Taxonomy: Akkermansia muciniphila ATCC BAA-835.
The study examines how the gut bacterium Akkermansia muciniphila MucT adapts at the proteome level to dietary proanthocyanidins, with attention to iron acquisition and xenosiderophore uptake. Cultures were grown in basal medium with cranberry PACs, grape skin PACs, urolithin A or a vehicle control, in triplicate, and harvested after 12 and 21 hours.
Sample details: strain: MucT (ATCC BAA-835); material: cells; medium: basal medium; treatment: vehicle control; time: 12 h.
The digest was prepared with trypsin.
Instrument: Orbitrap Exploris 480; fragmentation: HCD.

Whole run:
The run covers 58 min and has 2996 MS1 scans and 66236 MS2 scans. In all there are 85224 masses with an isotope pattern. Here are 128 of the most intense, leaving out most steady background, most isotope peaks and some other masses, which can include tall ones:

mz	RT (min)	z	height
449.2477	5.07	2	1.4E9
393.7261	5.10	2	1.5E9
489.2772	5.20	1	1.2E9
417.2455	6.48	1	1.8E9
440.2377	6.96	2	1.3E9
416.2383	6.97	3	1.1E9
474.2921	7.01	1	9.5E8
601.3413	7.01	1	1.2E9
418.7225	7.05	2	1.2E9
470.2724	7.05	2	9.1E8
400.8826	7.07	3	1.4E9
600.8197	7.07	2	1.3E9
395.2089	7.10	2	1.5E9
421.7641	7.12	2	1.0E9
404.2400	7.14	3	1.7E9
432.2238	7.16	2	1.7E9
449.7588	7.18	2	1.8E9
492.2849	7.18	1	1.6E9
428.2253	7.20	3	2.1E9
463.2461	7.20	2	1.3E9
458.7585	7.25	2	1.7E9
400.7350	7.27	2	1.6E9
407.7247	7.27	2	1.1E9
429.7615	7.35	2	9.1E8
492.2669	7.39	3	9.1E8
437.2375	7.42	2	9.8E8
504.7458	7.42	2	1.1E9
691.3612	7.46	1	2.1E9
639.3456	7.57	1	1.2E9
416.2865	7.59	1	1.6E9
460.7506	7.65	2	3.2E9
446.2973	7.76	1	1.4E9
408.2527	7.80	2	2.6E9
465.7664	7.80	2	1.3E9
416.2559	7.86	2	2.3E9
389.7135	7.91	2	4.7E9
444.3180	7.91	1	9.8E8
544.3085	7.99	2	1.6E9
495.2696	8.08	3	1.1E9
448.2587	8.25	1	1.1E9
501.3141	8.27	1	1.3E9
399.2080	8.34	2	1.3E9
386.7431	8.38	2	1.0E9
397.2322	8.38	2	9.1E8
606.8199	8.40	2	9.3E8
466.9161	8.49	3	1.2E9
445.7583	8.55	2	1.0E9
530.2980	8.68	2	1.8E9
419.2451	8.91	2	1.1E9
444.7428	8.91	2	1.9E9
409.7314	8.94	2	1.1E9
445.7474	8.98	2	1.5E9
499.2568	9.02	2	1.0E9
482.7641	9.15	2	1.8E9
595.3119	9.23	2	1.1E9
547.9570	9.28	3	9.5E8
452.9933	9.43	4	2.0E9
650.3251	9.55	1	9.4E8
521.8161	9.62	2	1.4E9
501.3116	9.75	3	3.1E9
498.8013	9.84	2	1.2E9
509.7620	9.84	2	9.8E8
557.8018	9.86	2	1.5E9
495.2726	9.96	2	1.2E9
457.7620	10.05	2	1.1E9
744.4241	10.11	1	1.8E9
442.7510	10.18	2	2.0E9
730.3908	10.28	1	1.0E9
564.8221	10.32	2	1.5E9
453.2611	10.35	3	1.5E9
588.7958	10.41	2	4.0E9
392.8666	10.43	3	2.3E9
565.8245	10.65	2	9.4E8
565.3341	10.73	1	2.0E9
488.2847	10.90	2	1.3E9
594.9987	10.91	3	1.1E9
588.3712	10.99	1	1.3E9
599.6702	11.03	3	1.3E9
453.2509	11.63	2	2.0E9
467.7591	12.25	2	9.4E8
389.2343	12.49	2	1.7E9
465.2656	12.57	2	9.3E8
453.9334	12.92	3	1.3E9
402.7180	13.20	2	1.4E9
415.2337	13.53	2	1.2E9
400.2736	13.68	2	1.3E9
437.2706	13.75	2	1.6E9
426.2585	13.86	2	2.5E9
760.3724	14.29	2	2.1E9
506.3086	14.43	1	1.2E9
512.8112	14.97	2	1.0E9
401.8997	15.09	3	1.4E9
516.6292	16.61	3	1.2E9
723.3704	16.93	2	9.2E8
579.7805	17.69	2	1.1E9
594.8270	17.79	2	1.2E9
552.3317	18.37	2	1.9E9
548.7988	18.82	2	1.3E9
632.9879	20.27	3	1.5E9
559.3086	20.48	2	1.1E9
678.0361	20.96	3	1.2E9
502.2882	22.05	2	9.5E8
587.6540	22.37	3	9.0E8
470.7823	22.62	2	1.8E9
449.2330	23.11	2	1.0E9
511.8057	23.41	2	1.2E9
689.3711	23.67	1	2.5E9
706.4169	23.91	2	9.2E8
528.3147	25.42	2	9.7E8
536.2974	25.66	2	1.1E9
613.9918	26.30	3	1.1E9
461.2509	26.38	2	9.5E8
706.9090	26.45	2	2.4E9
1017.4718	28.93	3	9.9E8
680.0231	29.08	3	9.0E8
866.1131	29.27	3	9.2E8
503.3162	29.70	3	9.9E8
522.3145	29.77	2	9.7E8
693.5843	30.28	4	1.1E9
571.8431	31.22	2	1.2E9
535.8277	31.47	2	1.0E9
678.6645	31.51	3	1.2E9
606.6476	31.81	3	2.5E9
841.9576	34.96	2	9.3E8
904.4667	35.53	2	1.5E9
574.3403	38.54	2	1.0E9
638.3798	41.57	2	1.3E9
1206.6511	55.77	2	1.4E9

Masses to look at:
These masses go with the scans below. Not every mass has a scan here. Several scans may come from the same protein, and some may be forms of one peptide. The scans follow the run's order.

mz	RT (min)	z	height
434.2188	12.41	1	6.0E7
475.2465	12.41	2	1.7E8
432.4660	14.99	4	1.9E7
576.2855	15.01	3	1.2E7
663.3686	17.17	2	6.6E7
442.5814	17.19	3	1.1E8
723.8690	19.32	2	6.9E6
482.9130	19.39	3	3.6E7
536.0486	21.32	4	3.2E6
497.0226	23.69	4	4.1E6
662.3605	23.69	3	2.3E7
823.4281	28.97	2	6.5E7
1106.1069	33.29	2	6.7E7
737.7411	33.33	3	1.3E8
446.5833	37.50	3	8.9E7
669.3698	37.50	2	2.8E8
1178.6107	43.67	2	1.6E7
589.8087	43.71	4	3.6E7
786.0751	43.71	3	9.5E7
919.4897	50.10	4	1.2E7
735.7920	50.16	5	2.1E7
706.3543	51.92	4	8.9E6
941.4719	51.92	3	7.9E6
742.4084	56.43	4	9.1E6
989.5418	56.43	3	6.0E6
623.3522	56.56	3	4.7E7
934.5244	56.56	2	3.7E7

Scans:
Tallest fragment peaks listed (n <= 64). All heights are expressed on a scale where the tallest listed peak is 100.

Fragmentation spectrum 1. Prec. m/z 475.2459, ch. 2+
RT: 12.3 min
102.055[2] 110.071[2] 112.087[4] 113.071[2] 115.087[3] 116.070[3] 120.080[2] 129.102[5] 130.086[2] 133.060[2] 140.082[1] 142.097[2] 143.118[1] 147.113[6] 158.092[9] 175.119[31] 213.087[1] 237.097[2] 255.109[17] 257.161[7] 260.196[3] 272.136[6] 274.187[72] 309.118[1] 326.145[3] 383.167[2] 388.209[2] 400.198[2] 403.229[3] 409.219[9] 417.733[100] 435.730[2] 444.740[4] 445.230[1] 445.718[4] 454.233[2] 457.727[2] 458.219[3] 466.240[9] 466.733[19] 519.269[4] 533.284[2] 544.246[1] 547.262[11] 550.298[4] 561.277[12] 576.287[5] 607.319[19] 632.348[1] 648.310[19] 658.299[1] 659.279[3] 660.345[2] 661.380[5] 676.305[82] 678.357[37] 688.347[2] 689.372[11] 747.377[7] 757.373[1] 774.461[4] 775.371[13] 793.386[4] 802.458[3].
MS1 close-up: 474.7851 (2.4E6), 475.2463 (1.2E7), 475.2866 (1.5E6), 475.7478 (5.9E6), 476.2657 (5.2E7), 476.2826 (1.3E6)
Plausible peptides:
1. DRAGFEVR - 99%
Source protein: DNA-directed RNA polymerase subunit beta (rpoB, B2UQY2)
Peak identities: 102.055: imm(E), 112.087: imm(R-NH3), 120.080: imm(F), 158.092: y1-NH3, 175.119: y1, 255.109: b2-NH3, 257.161: y2-NH3, 272.136: b2, 274.187: y2, 326.145: b3-NH3, 383.167: b4-NH3, 400.198: b4, 403.229: y3, 409.219: y7-NH3^2, 417.733: y7^2, 466.240: precursor-H2O^2, 466.733: precursor-NH3^2, 519.269: a5, 547.262: b5, 550.298: y4, 607.319: y5, 648.310: a6, 658.299: b6-H2O, 659.279: b6-NH3, 660.345: y6-H2O, 676.305: b6, 678.357: y6, 747.377: a7, 775.371: b7

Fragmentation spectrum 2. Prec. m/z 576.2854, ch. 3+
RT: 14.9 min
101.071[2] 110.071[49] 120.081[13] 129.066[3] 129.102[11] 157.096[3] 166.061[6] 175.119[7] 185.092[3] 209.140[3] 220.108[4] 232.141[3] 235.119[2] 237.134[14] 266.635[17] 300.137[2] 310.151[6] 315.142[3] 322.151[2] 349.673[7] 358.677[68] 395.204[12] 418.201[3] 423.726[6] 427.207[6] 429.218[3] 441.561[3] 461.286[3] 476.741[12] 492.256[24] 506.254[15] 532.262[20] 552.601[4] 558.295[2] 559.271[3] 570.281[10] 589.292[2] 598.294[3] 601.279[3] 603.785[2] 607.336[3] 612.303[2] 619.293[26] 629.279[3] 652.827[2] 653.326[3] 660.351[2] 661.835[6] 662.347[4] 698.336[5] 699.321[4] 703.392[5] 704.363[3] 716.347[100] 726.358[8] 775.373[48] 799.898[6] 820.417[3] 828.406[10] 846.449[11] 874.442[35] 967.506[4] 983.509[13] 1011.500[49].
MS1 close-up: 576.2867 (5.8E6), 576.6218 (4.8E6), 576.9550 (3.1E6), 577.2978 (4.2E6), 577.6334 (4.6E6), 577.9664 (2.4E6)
Plausible peptides:
1. AGFEVRDVHPSHYGR - 99%
Source protein: DNA-directed RNA polymerase subunit beta (rpoB, B2UQY2)
Peak identities: 101.071: a2, 110.071: imm(H), 120.081: imm(F), 129.066: b2, 157.096: int PS-CO, 175.119: y1, 185.092: int PS, 209.140: int VH-CO, 232.141: y2, 235.119: int HP, 237.134: int VH, 266.635: y4^2, 310.151: y5^2, 322.151: int HPS, 349.673: y6-H2O^2, 358.677: y6^2, 395.204: y3, 418.201: y7-H2O^2, 427.207: y7^2, 476.741: y8^2, 506.254: b9^2, 532.262: y4, 570.281: precursor-H2O^3, 589.292: b11-H2O^2, 598.294: b11^2, 601.279: y5-H2O, 612.303: y10^2, 619.293: y5, 652.827: y11-H2O^2, 653.326: y11-NH3^2, 660.351: b6, 661.835: y11^2, 698.336: y6-H2O, 699.321: y6-NH3, 716.347: y6, 726.358: y12^2, 775.373: b7, 799.898: y13^2, 828.406: y14^2, 846.449: a8, 874.442: b8, 983.509: a9, 1011.500: b9

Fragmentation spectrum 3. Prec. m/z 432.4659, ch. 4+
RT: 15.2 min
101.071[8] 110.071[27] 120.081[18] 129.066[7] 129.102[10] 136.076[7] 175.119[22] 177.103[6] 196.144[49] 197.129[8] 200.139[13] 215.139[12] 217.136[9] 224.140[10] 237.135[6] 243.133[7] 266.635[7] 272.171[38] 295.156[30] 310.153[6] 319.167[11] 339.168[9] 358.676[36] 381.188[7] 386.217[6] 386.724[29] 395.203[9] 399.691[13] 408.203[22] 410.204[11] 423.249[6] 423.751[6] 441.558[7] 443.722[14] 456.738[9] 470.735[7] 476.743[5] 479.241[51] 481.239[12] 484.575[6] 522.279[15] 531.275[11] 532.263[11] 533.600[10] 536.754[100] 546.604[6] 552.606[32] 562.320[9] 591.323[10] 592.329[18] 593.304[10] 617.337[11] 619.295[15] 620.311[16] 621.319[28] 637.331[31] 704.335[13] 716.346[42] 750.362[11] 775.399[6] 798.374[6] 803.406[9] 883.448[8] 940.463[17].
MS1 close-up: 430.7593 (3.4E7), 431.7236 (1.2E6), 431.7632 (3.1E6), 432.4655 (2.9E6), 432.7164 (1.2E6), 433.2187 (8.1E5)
Same neutral mass as scan 2, in a different charge state and at about the same time. Shared peaks include that scan's y3, y4, y4^2, y5, y5^2, y6, y6^2 and y8^2.
Plausible peptides:
1. AGFEVRDVHPSHYGR - 99%
Source protein: DNA-directed RNA polymerase subunit beta (rpoB, B2UQY2)
Peak identities: 101.071: a2, 110.071: imm(H), 120.081: imm(F), 129.066: b2, 136.076: imm(Y), 175.119: y1, 266.635: y4^2, 310.153: y5^2, 358.676: y6^2, 395.203: y3, 441.558: y11^3, 476.743: y8^2, 484.575: y12^3, 532.263: y4, 533.600: y13^3, 552.606: y14^3, 619.295: y5, 716.346: y6

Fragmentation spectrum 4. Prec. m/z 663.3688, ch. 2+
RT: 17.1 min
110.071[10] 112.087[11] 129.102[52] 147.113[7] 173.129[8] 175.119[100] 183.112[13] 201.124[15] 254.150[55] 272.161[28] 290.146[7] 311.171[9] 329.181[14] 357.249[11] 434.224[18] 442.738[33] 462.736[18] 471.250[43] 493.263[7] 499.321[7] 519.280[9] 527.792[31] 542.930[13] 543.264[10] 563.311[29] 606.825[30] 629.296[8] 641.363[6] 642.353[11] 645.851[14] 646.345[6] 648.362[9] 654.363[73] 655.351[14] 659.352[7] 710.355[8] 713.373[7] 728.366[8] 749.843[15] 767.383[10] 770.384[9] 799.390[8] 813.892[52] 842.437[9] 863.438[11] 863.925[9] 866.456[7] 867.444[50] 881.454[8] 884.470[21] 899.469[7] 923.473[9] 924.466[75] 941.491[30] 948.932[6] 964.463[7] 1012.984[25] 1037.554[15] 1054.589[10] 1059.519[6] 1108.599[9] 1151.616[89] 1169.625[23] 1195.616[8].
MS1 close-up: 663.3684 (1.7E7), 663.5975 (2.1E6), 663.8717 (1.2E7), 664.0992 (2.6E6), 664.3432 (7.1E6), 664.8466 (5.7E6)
Plausible peptides:
1. LSALGPGGLNRDR - 99%
Source protein: DNA-directed RNA polymerase subunit beta (rpoB, B2UQY2)
Peak identities: 112.087: imm(R-NH3), 173.129: a2, 175.119: y1, 183.112: b2-H2O, 201.124: b2, 254.150: b3-H2O, 272.161: b3, 290.146: y2, 329.181: int SALG, 434.224: y8-NH3^2, 442.738: y8^2, 462.736: y9-NH3^2, 471.250: y9^2, 519.280: y10-NH3^2, 527.792: y10^2, 543.264: y4-NH3, 563.311: y11^2, 606.825: y12^2, 654.363: precursor-H2O^2, 713.373: y6-NH3, 770.384: y7-NH3, 866.456: y8-H2O, 867.444: y8-NH3, 884.470: y8, 923.473: y9-H2O, 924.466: y9-NH3, 941.491: y9, 1037.554: y10-NH3, 1151.616: b12, 1195.616: y12-NH3

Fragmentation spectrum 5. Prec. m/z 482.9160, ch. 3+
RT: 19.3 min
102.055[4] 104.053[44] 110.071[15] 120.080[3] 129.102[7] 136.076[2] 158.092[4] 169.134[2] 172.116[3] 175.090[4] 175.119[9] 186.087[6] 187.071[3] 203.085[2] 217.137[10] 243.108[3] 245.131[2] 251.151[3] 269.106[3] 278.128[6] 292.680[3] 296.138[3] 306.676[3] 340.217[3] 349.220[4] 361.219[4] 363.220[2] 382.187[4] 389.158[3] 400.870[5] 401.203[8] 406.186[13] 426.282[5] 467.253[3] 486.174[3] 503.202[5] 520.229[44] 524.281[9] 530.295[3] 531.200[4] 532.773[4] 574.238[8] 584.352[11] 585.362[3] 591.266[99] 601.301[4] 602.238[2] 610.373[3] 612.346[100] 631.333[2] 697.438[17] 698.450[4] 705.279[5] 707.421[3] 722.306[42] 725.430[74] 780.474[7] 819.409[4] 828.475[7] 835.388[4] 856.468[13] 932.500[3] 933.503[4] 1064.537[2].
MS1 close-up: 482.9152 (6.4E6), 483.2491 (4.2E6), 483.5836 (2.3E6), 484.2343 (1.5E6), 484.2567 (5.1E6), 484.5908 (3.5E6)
Plausible peptides:
1. VRAVGELMANQCR - 99%
Source protein: DNA-directed RNA polymerase subunit beta (rpoB, B2UQY2)
Peak identities: 102.055: imm(E), 104.053: imm(M), 120.080: b2-NH3^2, 158.092: y1-NH3, 175.090: int MA-CO, 175.119: y1, 186.087: int AN, 187.071: int GE, 203.085: int MA, 243.108: int NQ, 278.128: y2, 296.138: y5^2, 306.676: b6^2, 363.220: b7^2, 389.158: y3-NH3, 406.186: y3, 426.282: b4, 503.202: y4-NH3, 520.229: y4, 574.238: y5-NH3, 584.352: a6, 591.266: y5, 612.346: b6, 697.438: a7, 705.279: y6-NH3, 707.421: b7-H2O, 722.306: y6, 725.430: b7, 828.475: a8, 835.388: y7, 856.468: b8
Further peaks fit a co-eluting peptide: MLHMLASHYVSR (3+), giving 245.131: b2, 361.219: y3, 524.281: y4, 819.409: y7, 932.500: y8

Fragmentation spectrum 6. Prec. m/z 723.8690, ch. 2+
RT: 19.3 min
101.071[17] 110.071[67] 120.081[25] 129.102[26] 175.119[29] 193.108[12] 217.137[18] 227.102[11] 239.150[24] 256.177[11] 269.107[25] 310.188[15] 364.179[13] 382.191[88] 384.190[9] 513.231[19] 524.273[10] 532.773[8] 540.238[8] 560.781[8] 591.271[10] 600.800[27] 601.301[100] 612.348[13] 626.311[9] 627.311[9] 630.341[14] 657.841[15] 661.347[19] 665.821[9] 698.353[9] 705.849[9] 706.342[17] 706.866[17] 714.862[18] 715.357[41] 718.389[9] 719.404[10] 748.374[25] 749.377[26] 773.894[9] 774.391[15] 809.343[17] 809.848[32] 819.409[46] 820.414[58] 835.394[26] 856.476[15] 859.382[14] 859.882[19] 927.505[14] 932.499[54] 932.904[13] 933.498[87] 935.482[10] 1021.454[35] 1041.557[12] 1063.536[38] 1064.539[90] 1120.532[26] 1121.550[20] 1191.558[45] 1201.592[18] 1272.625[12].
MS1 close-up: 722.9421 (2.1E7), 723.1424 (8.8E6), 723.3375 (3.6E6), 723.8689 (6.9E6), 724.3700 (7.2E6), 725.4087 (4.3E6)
The same neutral mass as scan 5, in a different charge state and at about the same time. The peaks in common include that scan's b6, b8, y1, y5 and y7.
Plausible peptides:
1. VRAVGELMANQCR - 99%
Source protein: DNA-directed RNA polymerase subunit beta (rpoB, B2UQY2)
Peak identities: 101.071: imm(Q), 175.119: y1, 239.150: b2-NH3, 256.177: b2, 310.188: b3-NH3, 591.271: y5, 612.348: b6, 665.821: y12-NH3^2, 714.862: precursor-H2O^2, 715.357: precursor-NH3^2, 835.394: y7, 856.476: b8, 927.505: b9, 1021.454: y9, 1041.557: b10, 1120.532: y10, 1191.558: y11, 1272.625: b12

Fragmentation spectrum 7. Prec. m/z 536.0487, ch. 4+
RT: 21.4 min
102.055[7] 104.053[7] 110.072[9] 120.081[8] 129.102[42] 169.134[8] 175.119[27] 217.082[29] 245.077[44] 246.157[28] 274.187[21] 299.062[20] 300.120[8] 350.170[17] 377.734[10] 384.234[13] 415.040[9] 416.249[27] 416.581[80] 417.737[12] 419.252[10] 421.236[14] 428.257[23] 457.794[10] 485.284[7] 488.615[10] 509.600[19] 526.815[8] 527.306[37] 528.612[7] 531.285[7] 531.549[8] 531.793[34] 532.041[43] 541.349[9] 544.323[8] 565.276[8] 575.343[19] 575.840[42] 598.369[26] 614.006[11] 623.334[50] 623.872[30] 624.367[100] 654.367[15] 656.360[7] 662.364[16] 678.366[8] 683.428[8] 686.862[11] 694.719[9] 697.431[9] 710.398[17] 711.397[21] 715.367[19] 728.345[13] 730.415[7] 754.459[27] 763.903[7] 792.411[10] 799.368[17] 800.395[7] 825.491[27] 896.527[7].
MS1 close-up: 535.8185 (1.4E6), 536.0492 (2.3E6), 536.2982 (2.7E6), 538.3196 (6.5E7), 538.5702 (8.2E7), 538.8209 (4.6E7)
Relative to scan 1, the neutral mass is about 1191.69 Da heavier. Shared peaks include that scan's y1, y2, y6 and y7^2.
Plausible peptides:
1. RLSALGPGGLNRDRAGFEVR - 90%
Source protein: DNA-directed RNA polymerase subunit beta (rpoB, B2UQY2)
Peak identities: 102.055: imm(E), 120.081: imm(F), 175.119: y1, 274.187: y2, 384.234: int LNR, 417.737: y7^2, 428.257: b4, 488.615: b14^3, 531.549: precursor-H2O^4, 531.793: precursor-NH3^4, 532.041: precursor-NH3^4 M+1, 541.349: b5, 598.369: b6, 623.334: b18^3, 654.367: b13^2, 656.360: b19^3, 662.364: y19^3, 678.366: y6, 686.862: y12-NH3^2, 715.367: y13-NH3^2, 763.903: y14-NH3^2, 792.411: y15-NH3^2

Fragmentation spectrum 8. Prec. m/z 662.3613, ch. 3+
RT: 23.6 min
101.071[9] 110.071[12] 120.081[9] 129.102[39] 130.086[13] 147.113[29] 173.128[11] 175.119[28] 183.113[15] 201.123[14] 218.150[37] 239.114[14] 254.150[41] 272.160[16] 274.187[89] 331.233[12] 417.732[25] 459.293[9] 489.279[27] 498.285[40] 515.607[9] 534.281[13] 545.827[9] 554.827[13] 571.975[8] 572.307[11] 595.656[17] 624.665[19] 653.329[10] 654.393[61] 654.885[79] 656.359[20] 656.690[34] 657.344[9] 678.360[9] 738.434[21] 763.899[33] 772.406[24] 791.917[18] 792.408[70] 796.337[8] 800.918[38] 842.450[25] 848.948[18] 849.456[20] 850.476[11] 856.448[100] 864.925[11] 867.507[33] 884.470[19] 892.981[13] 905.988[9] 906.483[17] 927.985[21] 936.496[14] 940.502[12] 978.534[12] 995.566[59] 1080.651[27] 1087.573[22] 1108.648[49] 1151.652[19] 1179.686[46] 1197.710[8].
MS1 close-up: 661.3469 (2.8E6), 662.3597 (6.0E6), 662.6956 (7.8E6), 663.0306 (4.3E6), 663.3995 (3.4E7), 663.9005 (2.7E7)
Relative to scan 7, the neutral mass is about 156.10 Da lighter. Shared peaks include that scan's y1, y2, y6 and y7^2. Shifted by that mass: scan 7's b4 to 272.160 (b3 here).
Plausible peptides:
1. LSALGPGGLNRDRAGFEVR - 99%
Source protein: DNA-directed RNA polymerase subunit beta (rpoB, B2UQY2)
Peak identities: 120.081: imm(F), 173.128: a2, 175.119: y1, 183.113: b2-H2O, 201.123: b2, 254.150: b3-H2O, 272.160: b3, 274.187: y2, 417.732: y7^2, 571.975: y16^3, 572.307: y16^3 M+1, 595.656: y17^3, 624.665: y18^3, 656.359: precursor-H2O^3, 656.690: precursor-NH3^3, 678.360: y6, 763.899: y14-NH3^2, 772.406: y14^2, 792.408: y15-NH3^2, 800.918: y15^2, 848.948: y16-NH3^2, 849.456: y16-NH3^2 M+1, 856.448: b17^2, 884.470: y17-NH3^2, 892.981: y17^2, 905.988: b18^2, 906.483: b18^2 M+1, 927.985: y18-NH3^2, 936.496: y18^2, 1087.573: y9-H2O

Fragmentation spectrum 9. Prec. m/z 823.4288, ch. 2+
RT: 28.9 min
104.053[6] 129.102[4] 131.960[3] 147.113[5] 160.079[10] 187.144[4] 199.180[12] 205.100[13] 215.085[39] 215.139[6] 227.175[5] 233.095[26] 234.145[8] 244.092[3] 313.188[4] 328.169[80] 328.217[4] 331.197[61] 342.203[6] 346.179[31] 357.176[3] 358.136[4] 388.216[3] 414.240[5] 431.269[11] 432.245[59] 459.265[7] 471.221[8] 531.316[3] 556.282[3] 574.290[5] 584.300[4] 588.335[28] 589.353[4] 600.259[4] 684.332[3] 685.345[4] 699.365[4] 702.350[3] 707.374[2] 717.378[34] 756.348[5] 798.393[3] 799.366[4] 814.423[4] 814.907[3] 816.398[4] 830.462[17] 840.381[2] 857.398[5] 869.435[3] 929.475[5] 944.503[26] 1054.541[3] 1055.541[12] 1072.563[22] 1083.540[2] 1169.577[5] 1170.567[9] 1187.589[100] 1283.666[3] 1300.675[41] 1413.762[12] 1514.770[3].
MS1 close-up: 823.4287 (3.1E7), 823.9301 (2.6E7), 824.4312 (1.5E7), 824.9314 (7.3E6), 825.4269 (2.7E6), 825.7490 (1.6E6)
Plausible peptides:
1. MTLIDQNIEGVTPSK - 99%
Source protein: DNA-directed RNA polymerase subunit beta (rpoB, B2UQY2)
Peak identities: 104.053: imm(M), 129.102: y1-H2O, 147.113: y1, 187.144: int TL-CO, 199.180: int LI-CO, 205.100: a2, 215.085: b2-H2O, 215.139: int TL, 227.175: int LI, 233.095: b2, 234.145: y2, 244.092: int DQ, 313.188: y3-H2O, 328.169: b3-H2O, 331.197: y3, 342.203: int LID, 346.179: b3, 357.176: int IDQ, 358.136: int DQN, 431.269: a4, 432.245: y4, 459.265: b4, 471.221: int IDQN, 531.316: y5, 556.282: b5-H2O, 574.290: b5, 588.335: y6, 684.332: b6-H2O, 699.365: y7-H2O, 702.350: b6, 717.378: y7, 799.366: b7-NH3, 814.423: precursor-H2O^2, 814.907: precursor-NH3^2, 816.398: b7, 830.462: y8, 929.475: b8, 944.503: y9, 1055.541: y10-NH3, 1072.563: y10, 1169.577: y11-H2O, 1170.567: y11-NH3, 1187.589: y11, 1300.675: y12, 1413.762: y13

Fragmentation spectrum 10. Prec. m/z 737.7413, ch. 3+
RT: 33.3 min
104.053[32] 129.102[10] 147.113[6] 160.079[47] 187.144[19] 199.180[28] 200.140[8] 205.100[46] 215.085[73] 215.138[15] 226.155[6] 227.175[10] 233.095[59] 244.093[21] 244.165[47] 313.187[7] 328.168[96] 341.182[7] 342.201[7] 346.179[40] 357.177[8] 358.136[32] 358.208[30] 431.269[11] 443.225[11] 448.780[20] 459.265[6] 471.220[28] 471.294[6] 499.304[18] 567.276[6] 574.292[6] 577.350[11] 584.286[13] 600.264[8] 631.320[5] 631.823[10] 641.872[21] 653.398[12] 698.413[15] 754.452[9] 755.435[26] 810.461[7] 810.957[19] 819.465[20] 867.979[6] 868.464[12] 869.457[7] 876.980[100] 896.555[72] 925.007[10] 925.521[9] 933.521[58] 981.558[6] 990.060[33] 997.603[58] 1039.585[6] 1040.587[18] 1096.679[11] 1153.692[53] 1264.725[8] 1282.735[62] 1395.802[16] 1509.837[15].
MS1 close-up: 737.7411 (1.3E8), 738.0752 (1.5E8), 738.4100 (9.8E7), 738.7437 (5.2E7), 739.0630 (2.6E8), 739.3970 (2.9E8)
Compared with scan 9, this peptide measures about 565.36 Da heavier. Shared peaks include that scan's b2, b3, b4, b5 and y1. Shifted by that mass: that scan's y3 to 896.555 (y8 here), y4 to 997.603 (y9 here), y5 to 1096.679 (y10 here), y6 to 1153.692 (y11 here), y7 to 1282.735 (y12 here).
Plausible peptides:
1. MTLIDQNIEGVTPSKLINPK - 99%
Source protein: DNA-directed RNA polymerase subunit beta (rpoB, B2UQY2)
Peak identities: 104.053: imm(M), 129.102: y1-H2O, 147.113: y1, 187.144: int TL-CO, 199.180: int LI-CO, 205.100: a2, 215.085: b2-H2O, 215.138: int TL, 226.155: y2-H2O, 227.175: int LI, 233.095: b2, 244.093: int DQ, 244.165: y2, 313.187: int PSK, 328.168: b3-H2O, 341.182: y3-NH3, 342.201: int LID, 346.179: b3, 357.177: int IDQ, 358.136: int DQN, 358.208: y3, 431.269: a4, 448.780: y8^2, 459.265: b4, 471.220: int IDQN, 471.294: y4, 499.304: y9^2, 574.292: b5, 577.350: y11^2, 641.872: y12^2, 653.398: int PSKLIN, 698.413: y13^2, 755.435: y14^2, 810.461: y15-H2O^2, 810.957: y15-NH3^2, 819.465: y15^2, 867.979: y16-H2O^2, 868.464: y16-NH3^2, 876.980: y16^2, 896.555: y8, 925.007: y17-NH3^2, 933.521: y17^2, 990.060: y18^2, 997.603: y9, 1040.587: y19^2, 1096.679: y10, 1153.692: y11, 1264.725: y12-H2O, 1282.735: y12

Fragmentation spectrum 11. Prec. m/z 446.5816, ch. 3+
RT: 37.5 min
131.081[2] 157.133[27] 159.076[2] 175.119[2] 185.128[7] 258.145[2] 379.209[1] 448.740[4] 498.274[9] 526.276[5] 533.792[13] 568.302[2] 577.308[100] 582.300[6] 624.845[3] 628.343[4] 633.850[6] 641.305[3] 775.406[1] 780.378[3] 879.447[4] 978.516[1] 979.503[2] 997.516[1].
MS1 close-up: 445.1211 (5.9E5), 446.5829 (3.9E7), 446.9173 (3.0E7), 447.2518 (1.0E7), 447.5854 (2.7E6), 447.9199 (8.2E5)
Plausible peptides:
1. ALSAVVRDFFGR - 99%
Source protein: DNA-directed RNA polymerase subunit beta (rpoB, B2UQY2)
Peak identities: 131.081: int SA-CO, 157.133: a2, 159.076: int SA, 175.119: y1, 185.128: b2, 258.145: int SAV, 379.209: y3, 448.740: y7^2, 498.274: y8^2, 526.276: y4, 533.792: y9^2, 568.302: y10-H2O^2, 577.308: y10^2, 624.845: y11-H2O^2, 633.850: y11^2, 641.305: y5, 780.378: y6-NH3, 879.447: y7-NH3, 978.516: y8-NH3

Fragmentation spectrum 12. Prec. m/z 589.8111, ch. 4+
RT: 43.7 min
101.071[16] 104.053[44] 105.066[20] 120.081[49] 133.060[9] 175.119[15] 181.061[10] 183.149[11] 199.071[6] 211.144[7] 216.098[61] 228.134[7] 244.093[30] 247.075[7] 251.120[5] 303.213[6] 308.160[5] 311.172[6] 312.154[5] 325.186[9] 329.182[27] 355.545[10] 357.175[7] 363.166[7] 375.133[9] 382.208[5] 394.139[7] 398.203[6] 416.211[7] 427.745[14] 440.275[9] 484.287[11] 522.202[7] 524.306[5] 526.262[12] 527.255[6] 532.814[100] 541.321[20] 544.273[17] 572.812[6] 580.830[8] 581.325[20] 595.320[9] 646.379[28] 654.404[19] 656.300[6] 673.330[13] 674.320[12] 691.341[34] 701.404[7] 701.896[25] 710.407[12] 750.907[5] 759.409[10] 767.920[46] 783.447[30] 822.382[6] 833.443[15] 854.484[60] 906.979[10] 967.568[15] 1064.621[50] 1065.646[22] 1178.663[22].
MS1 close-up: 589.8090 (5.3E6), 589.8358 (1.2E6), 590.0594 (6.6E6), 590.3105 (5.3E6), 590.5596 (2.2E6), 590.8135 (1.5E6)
Plausible peptides:
1. SQLSQFMDQINPLAELTHKR - 99%
Source protein: DNA-directed RNA polymerase subunit beta (rpoB, B2UQY2)
Peak identities: 101.071: imm(Q), 104.053: imm(M), 120.081: imm(F), 175.119: y1, 183.149: int PL-CO, 199.071: b2-NH3, 211.144: int PL, 216.098: b2, 228.134: int IN, 244.093: int DQ, 247.075: int MD, 303.213: y2, 311.172: b3-H2O, 312.154: b3-NH3, 325.186: int INP, 329.182: b3, 355.545: y9^3, 357.175: int DQI, 363.166: int SQF, 375.133: int MDQ, 398.203: b4-H2O, 416.211: b4, 427.745: y7^2, 440.275: y3, 484.287: y8^2, 522.202: int QFMD, 524.306: y9-NH3^2, 526.262: b5-H2O, 532.814: y9^2, 541.321: y4, 544.273: b5, 580.830: y10-H2O^2, 581.325: y10-NH3^2, 646.379: y11^2, 654.404: y5, 673.330: b6-H2O, 674.320: b6-NH3, 691.341: b6, 701.404: y12-H2O^2, 701.896: y12-NH3^2, 710.407: y12^2, 759.409: y13-NH3^2, 767.920: y13^2, 783.447: y6, 822.382: b7, 833.443: y14^2, 854.484: y7, 906.979: y15^2, 967.568: y8, 1064.621: y9, 1178.663: y10

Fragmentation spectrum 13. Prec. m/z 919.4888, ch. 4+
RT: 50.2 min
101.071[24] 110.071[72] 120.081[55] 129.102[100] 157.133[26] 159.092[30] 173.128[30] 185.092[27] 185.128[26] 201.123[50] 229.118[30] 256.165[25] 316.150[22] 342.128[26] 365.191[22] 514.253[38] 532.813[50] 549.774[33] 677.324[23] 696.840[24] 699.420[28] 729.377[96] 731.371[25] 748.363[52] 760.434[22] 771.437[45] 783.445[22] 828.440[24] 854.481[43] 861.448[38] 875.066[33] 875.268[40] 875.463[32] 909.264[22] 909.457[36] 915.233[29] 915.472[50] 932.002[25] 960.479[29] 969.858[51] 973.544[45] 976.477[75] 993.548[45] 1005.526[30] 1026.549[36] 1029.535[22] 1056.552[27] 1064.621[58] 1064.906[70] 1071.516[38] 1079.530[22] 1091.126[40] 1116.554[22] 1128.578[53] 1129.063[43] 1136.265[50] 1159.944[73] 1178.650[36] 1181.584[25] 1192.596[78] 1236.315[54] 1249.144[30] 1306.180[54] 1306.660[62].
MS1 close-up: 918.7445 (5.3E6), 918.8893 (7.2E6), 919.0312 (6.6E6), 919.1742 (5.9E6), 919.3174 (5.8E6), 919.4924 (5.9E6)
Compared with scan 12, the neutral mass is about 1318.71 Da heavier. Recurring here: that scan's y6, y7, y9, y9^2 and y10.
Plausible peptides:
1. ALSAVVRDFFGRSQLSQFMDQINPLAELTHKR - 90%
Source protein: DNA-directed RNA polymerase subunit beta (rpoB, B2UQY2)
Peak identities: 101.071: imm(Q), 110.071: imm(H), 120.081: imm(F), 157.133: a2, 185.128: b2, 532.813: y9^2, 783.445: y6, 854.481: y7, 915.233: precursor-NH3^4, 932.002: b17^2, 1005.526: b18^2, 1064.621: y9, 1128.578: b20^2, 1178.650: y10, 1192.596: b21^2, 1249.144: b22^2, 1306.180: b23^2

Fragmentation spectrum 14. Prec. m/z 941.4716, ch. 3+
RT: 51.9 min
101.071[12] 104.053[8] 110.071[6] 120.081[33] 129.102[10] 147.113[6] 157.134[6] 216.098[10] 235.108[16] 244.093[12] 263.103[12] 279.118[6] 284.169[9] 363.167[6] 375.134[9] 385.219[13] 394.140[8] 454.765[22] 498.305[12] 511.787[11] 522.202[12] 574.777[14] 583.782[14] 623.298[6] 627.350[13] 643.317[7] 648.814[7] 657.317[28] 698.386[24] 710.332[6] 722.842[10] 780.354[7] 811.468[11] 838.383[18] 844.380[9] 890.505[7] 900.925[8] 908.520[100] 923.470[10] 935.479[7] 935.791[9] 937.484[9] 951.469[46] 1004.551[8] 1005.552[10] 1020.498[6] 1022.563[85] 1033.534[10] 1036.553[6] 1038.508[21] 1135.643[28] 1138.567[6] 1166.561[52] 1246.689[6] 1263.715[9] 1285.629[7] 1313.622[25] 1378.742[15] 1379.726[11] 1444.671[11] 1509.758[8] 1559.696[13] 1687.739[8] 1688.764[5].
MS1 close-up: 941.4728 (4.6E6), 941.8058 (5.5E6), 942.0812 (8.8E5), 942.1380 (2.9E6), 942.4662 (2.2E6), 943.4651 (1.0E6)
Plausible peptides:
1. DFFGRSQLSQFMDQINPLAELTHK - 99%
Source protein: DNA-directed RNA polymerase subunit beta (rpoB, B2UQY2)
Peak identities: 101.071: imm(Q), 104.053: imm(M), 110.071: imm(H), 120.081: imm(F), 129.102: y1-H2O, 147.113: y1, 216.098: int SQ, 235.108: a2, 244.093: int DQ, 263.103: b2, 279.118: int FM, 284.169: y2, 363.167: int SQF, 375.134: int MDQ, 385.219: y3, 454.765: y8^2, 498.305: y4, 511.787: y9^2, 522.202: int QFMD, 574.777: b10-H2O^2, 583.782: b10^2, 623.298: b5, 627.350: y5, 648.814: b11-NH3^2, 657.317: b11^2, 698.386: y6, 710.332: b6, 722.842: b12^2, 780.354: b13^2, 811.468: y7, 838.383: b7, 844.380: b14^2, 890.505: y8-H2O, 900.925: b15^2, 908.520: y8, 923.470: a8, 935.479: precursor-H2O^3, 935.791: precursor-NH3^3, 951.469: b8, 1004.551: y9-H2O, 1005.552: y9-NH3, 1020.498: b9-H2O, 1022.563: y9, 1038.508: b9, 1135.643: y10, 1138.567: a10, 1166.561: b10, 1246.689: y11-NH3, 1263.715: y11, 1285.629: a11, 1313.622: b11, 1378.742: y12, 1444.671: b12, 1509.758: y13, 1559.696: b13, 1687.739: b14

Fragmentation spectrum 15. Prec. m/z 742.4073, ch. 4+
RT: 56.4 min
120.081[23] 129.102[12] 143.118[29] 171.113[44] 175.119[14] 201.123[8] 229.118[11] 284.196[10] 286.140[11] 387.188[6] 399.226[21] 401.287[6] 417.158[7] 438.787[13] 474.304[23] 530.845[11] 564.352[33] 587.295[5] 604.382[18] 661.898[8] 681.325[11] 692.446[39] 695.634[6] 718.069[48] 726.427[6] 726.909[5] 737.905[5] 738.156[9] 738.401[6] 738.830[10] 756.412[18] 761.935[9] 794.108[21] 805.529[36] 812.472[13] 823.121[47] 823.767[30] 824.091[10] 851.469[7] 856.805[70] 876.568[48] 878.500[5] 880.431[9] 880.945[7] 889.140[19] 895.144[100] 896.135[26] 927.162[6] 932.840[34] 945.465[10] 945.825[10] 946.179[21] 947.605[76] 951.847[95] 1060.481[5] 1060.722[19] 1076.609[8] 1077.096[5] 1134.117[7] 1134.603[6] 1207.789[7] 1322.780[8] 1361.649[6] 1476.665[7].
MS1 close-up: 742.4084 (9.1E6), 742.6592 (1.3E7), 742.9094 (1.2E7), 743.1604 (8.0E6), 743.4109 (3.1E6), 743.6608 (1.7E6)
Plausible peptides:
1. LGLDTSLDQRLMTAEDFLAALKYLLR - 99%
Source protein: DNA-directed RNA polymerase subunit beta (rpoB, B2UQY2)
Peak identities: 120.081: imm(F), 143.118: a2, 171.113: b2, 175.119: y1, 201.123: int SL, 229.118: int LD, 284.196: b3, 286.140: int GLD, 387.188: int GLDT, 399.226: b4, 401.287: y3, 438.787: y7^2, 474.304: y8^2, 530.845: y9^2, 564.352: y4, 604.382: y10^2, 661.898: y11^2, 692.446: y5, 718.069: y18^3, 737.905: precursor-H2O^4, 738.156: precursor-NH3^4, 738.401: precursor-NH3^4 M+1, 756.412: y19^3, 761.935: y13^2, 794.108: y20^3, 805.529: y6, 823.121: y21^3, 856.805: y22^3, 876.568: y7, 880.431: b16^2, 895.144: y23^3, 932.840: y24^3, 947.605: y8, 951.847: y25^3, 1076.609: y18^2, 1134.117: y19^2, 1322.780: y11

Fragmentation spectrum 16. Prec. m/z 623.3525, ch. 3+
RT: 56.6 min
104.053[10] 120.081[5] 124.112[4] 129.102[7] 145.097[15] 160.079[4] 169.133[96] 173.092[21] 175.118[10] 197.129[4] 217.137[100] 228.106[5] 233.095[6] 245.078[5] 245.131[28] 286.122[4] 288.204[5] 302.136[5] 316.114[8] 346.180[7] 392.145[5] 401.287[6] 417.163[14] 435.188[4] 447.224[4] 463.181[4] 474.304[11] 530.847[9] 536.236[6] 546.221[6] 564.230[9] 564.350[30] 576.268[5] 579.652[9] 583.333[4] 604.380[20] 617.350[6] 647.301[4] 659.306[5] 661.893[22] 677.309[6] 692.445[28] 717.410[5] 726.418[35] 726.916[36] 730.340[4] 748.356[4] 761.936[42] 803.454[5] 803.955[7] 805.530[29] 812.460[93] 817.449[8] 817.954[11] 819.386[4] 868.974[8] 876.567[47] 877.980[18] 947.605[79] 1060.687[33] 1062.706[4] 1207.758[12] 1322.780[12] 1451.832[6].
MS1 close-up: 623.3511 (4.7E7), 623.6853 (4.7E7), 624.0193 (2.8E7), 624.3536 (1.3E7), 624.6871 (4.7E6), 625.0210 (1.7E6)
Compared with scan 15, the neutral mass is about 1098.56 Da lighter. Recurring here: that scan's y7, y8, y8^2, y9^2, y10^2, y11, y11^2 and y13^2.
Plausible peptides:
1. LMTAEDFLAALKYLLR - 99%
Source protein: DNA-directed RNA polymerase subunit beta (rpoB, B2UQY2)
Peak identities: 104.053: imm(M), 120.081: imm(F), 145.097: int TA-CO, 173.092: int TA, 175.118: y1, 217.137: a2, 233.095: int MT, 245.078: int ED, 245.131: b2, 288.204: y2, 302.136: int TAE, 316.114: int AED, 346.180: b3, 392.145: int EDF, 401.287: y3, 417.163: int TAED, 447.224: int DFLA, 463.181: int AEDF, 474.304: y8^2, 530.847: y9^2, 564.350: y4, 604.380: y10^2, 617.350: precursor-H2O^3, 661.893: y11^2, 692.445: y5, 717.410: y12-H2O^2, 726.418: y12^2, 726.916: y12^2 M+1, 761.936: y13^2, 803.454: y14-H2O^2, 803.955: y14-H2O^2 M+1, 805.530: y6, 812.460: y14^2, 868.974: y15-H2O^2, 876.567: y7, 877.980: y15^2, 947.605: y8, 1060.687: y9, 1207.758: y10, 1322.780: y11, 1451.832: y12

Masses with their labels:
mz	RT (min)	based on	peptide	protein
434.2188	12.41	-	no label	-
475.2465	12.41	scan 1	DRAGFEVR	rpoB
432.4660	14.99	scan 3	AGFEVRDVHPSHYGR	rpoB
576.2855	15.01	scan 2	AGFEVRDVHPSHYGR	rpoB
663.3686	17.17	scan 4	LSALGPGGLNRDR	rpoB
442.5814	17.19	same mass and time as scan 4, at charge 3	LSALGPGGLNRDR	rpoB
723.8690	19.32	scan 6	VRAVGELMANQCR	rpoB
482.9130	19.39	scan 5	VRAVGELMANQCR	rpoB
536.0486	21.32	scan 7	RLSALGPGGLNRDRAGFEVR	rpoB
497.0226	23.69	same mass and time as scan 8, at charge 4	LSALGPGGLNRDRAGFEVR	rpoB
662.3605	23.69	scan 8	LSALGPGGLNRDRAGFEVR	rpoB
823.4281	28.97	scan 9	MTLIDQNIEGVTPSK	rpoB
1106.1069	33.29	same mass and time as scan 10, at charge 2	MTLIDQNIEGVTPSKLINPK	rpoB
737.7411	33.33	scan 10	MTLIDQNIEGVTPSKLINPK	rpoB
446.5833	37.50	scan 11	ALSAVVRDFFGR	rpoB
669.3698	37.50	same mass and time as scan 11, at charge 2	ALSAVVRDFFGR	rpoB
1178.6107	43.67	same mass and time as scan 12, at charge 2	SQLSQFMDQINPLAELTHKR	rpoB
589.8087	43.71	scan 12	SQLSQFMDQINPLAELTHKR	rpoB
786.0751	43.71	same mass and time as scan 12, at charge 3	SQLSQFMDQINPLAELTHKR	rpoB
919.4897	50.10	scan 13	ALSAVVRDFFGRSQLSQFMDQINPLAELTHKR	rpoB
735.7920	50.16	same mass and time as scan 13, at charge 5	ALSAVVRDFFGRSQLSQFMDQINPLAELTHKR	rpoB
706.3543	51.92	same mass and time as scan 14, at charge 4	DFFGRSQLSQFMDQINPLAELTHK	rpoB
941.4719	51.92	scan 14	DFFGRSQLSQFMDQINPLAELTHK	rpoB
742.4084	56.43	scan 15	LGLDTSLDQRLMTAEDFLAALKYLLR	rpoB
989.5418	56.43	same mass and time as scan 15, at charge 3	LGLDTSLDQRLMTAEDFLAALKYLLR	rpoB
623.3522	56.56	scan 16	LMTAEDFLAALKYLLR	rpoB
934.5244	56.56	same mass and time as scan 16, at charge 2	LMTAEDFLAALKYLLR	rpoB

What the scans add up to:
- Scans 1, 2, 3, 4, 5, 6, 7, 8, 9, 10, 11, 12, 13, 14, 15 and 16: 14 peptides of DNA-directed RNA polymerase subunit beta (rpoB, B2UQY2). These scans cover residues 341-366, 385-397 and 411-491 of its 1312 residues.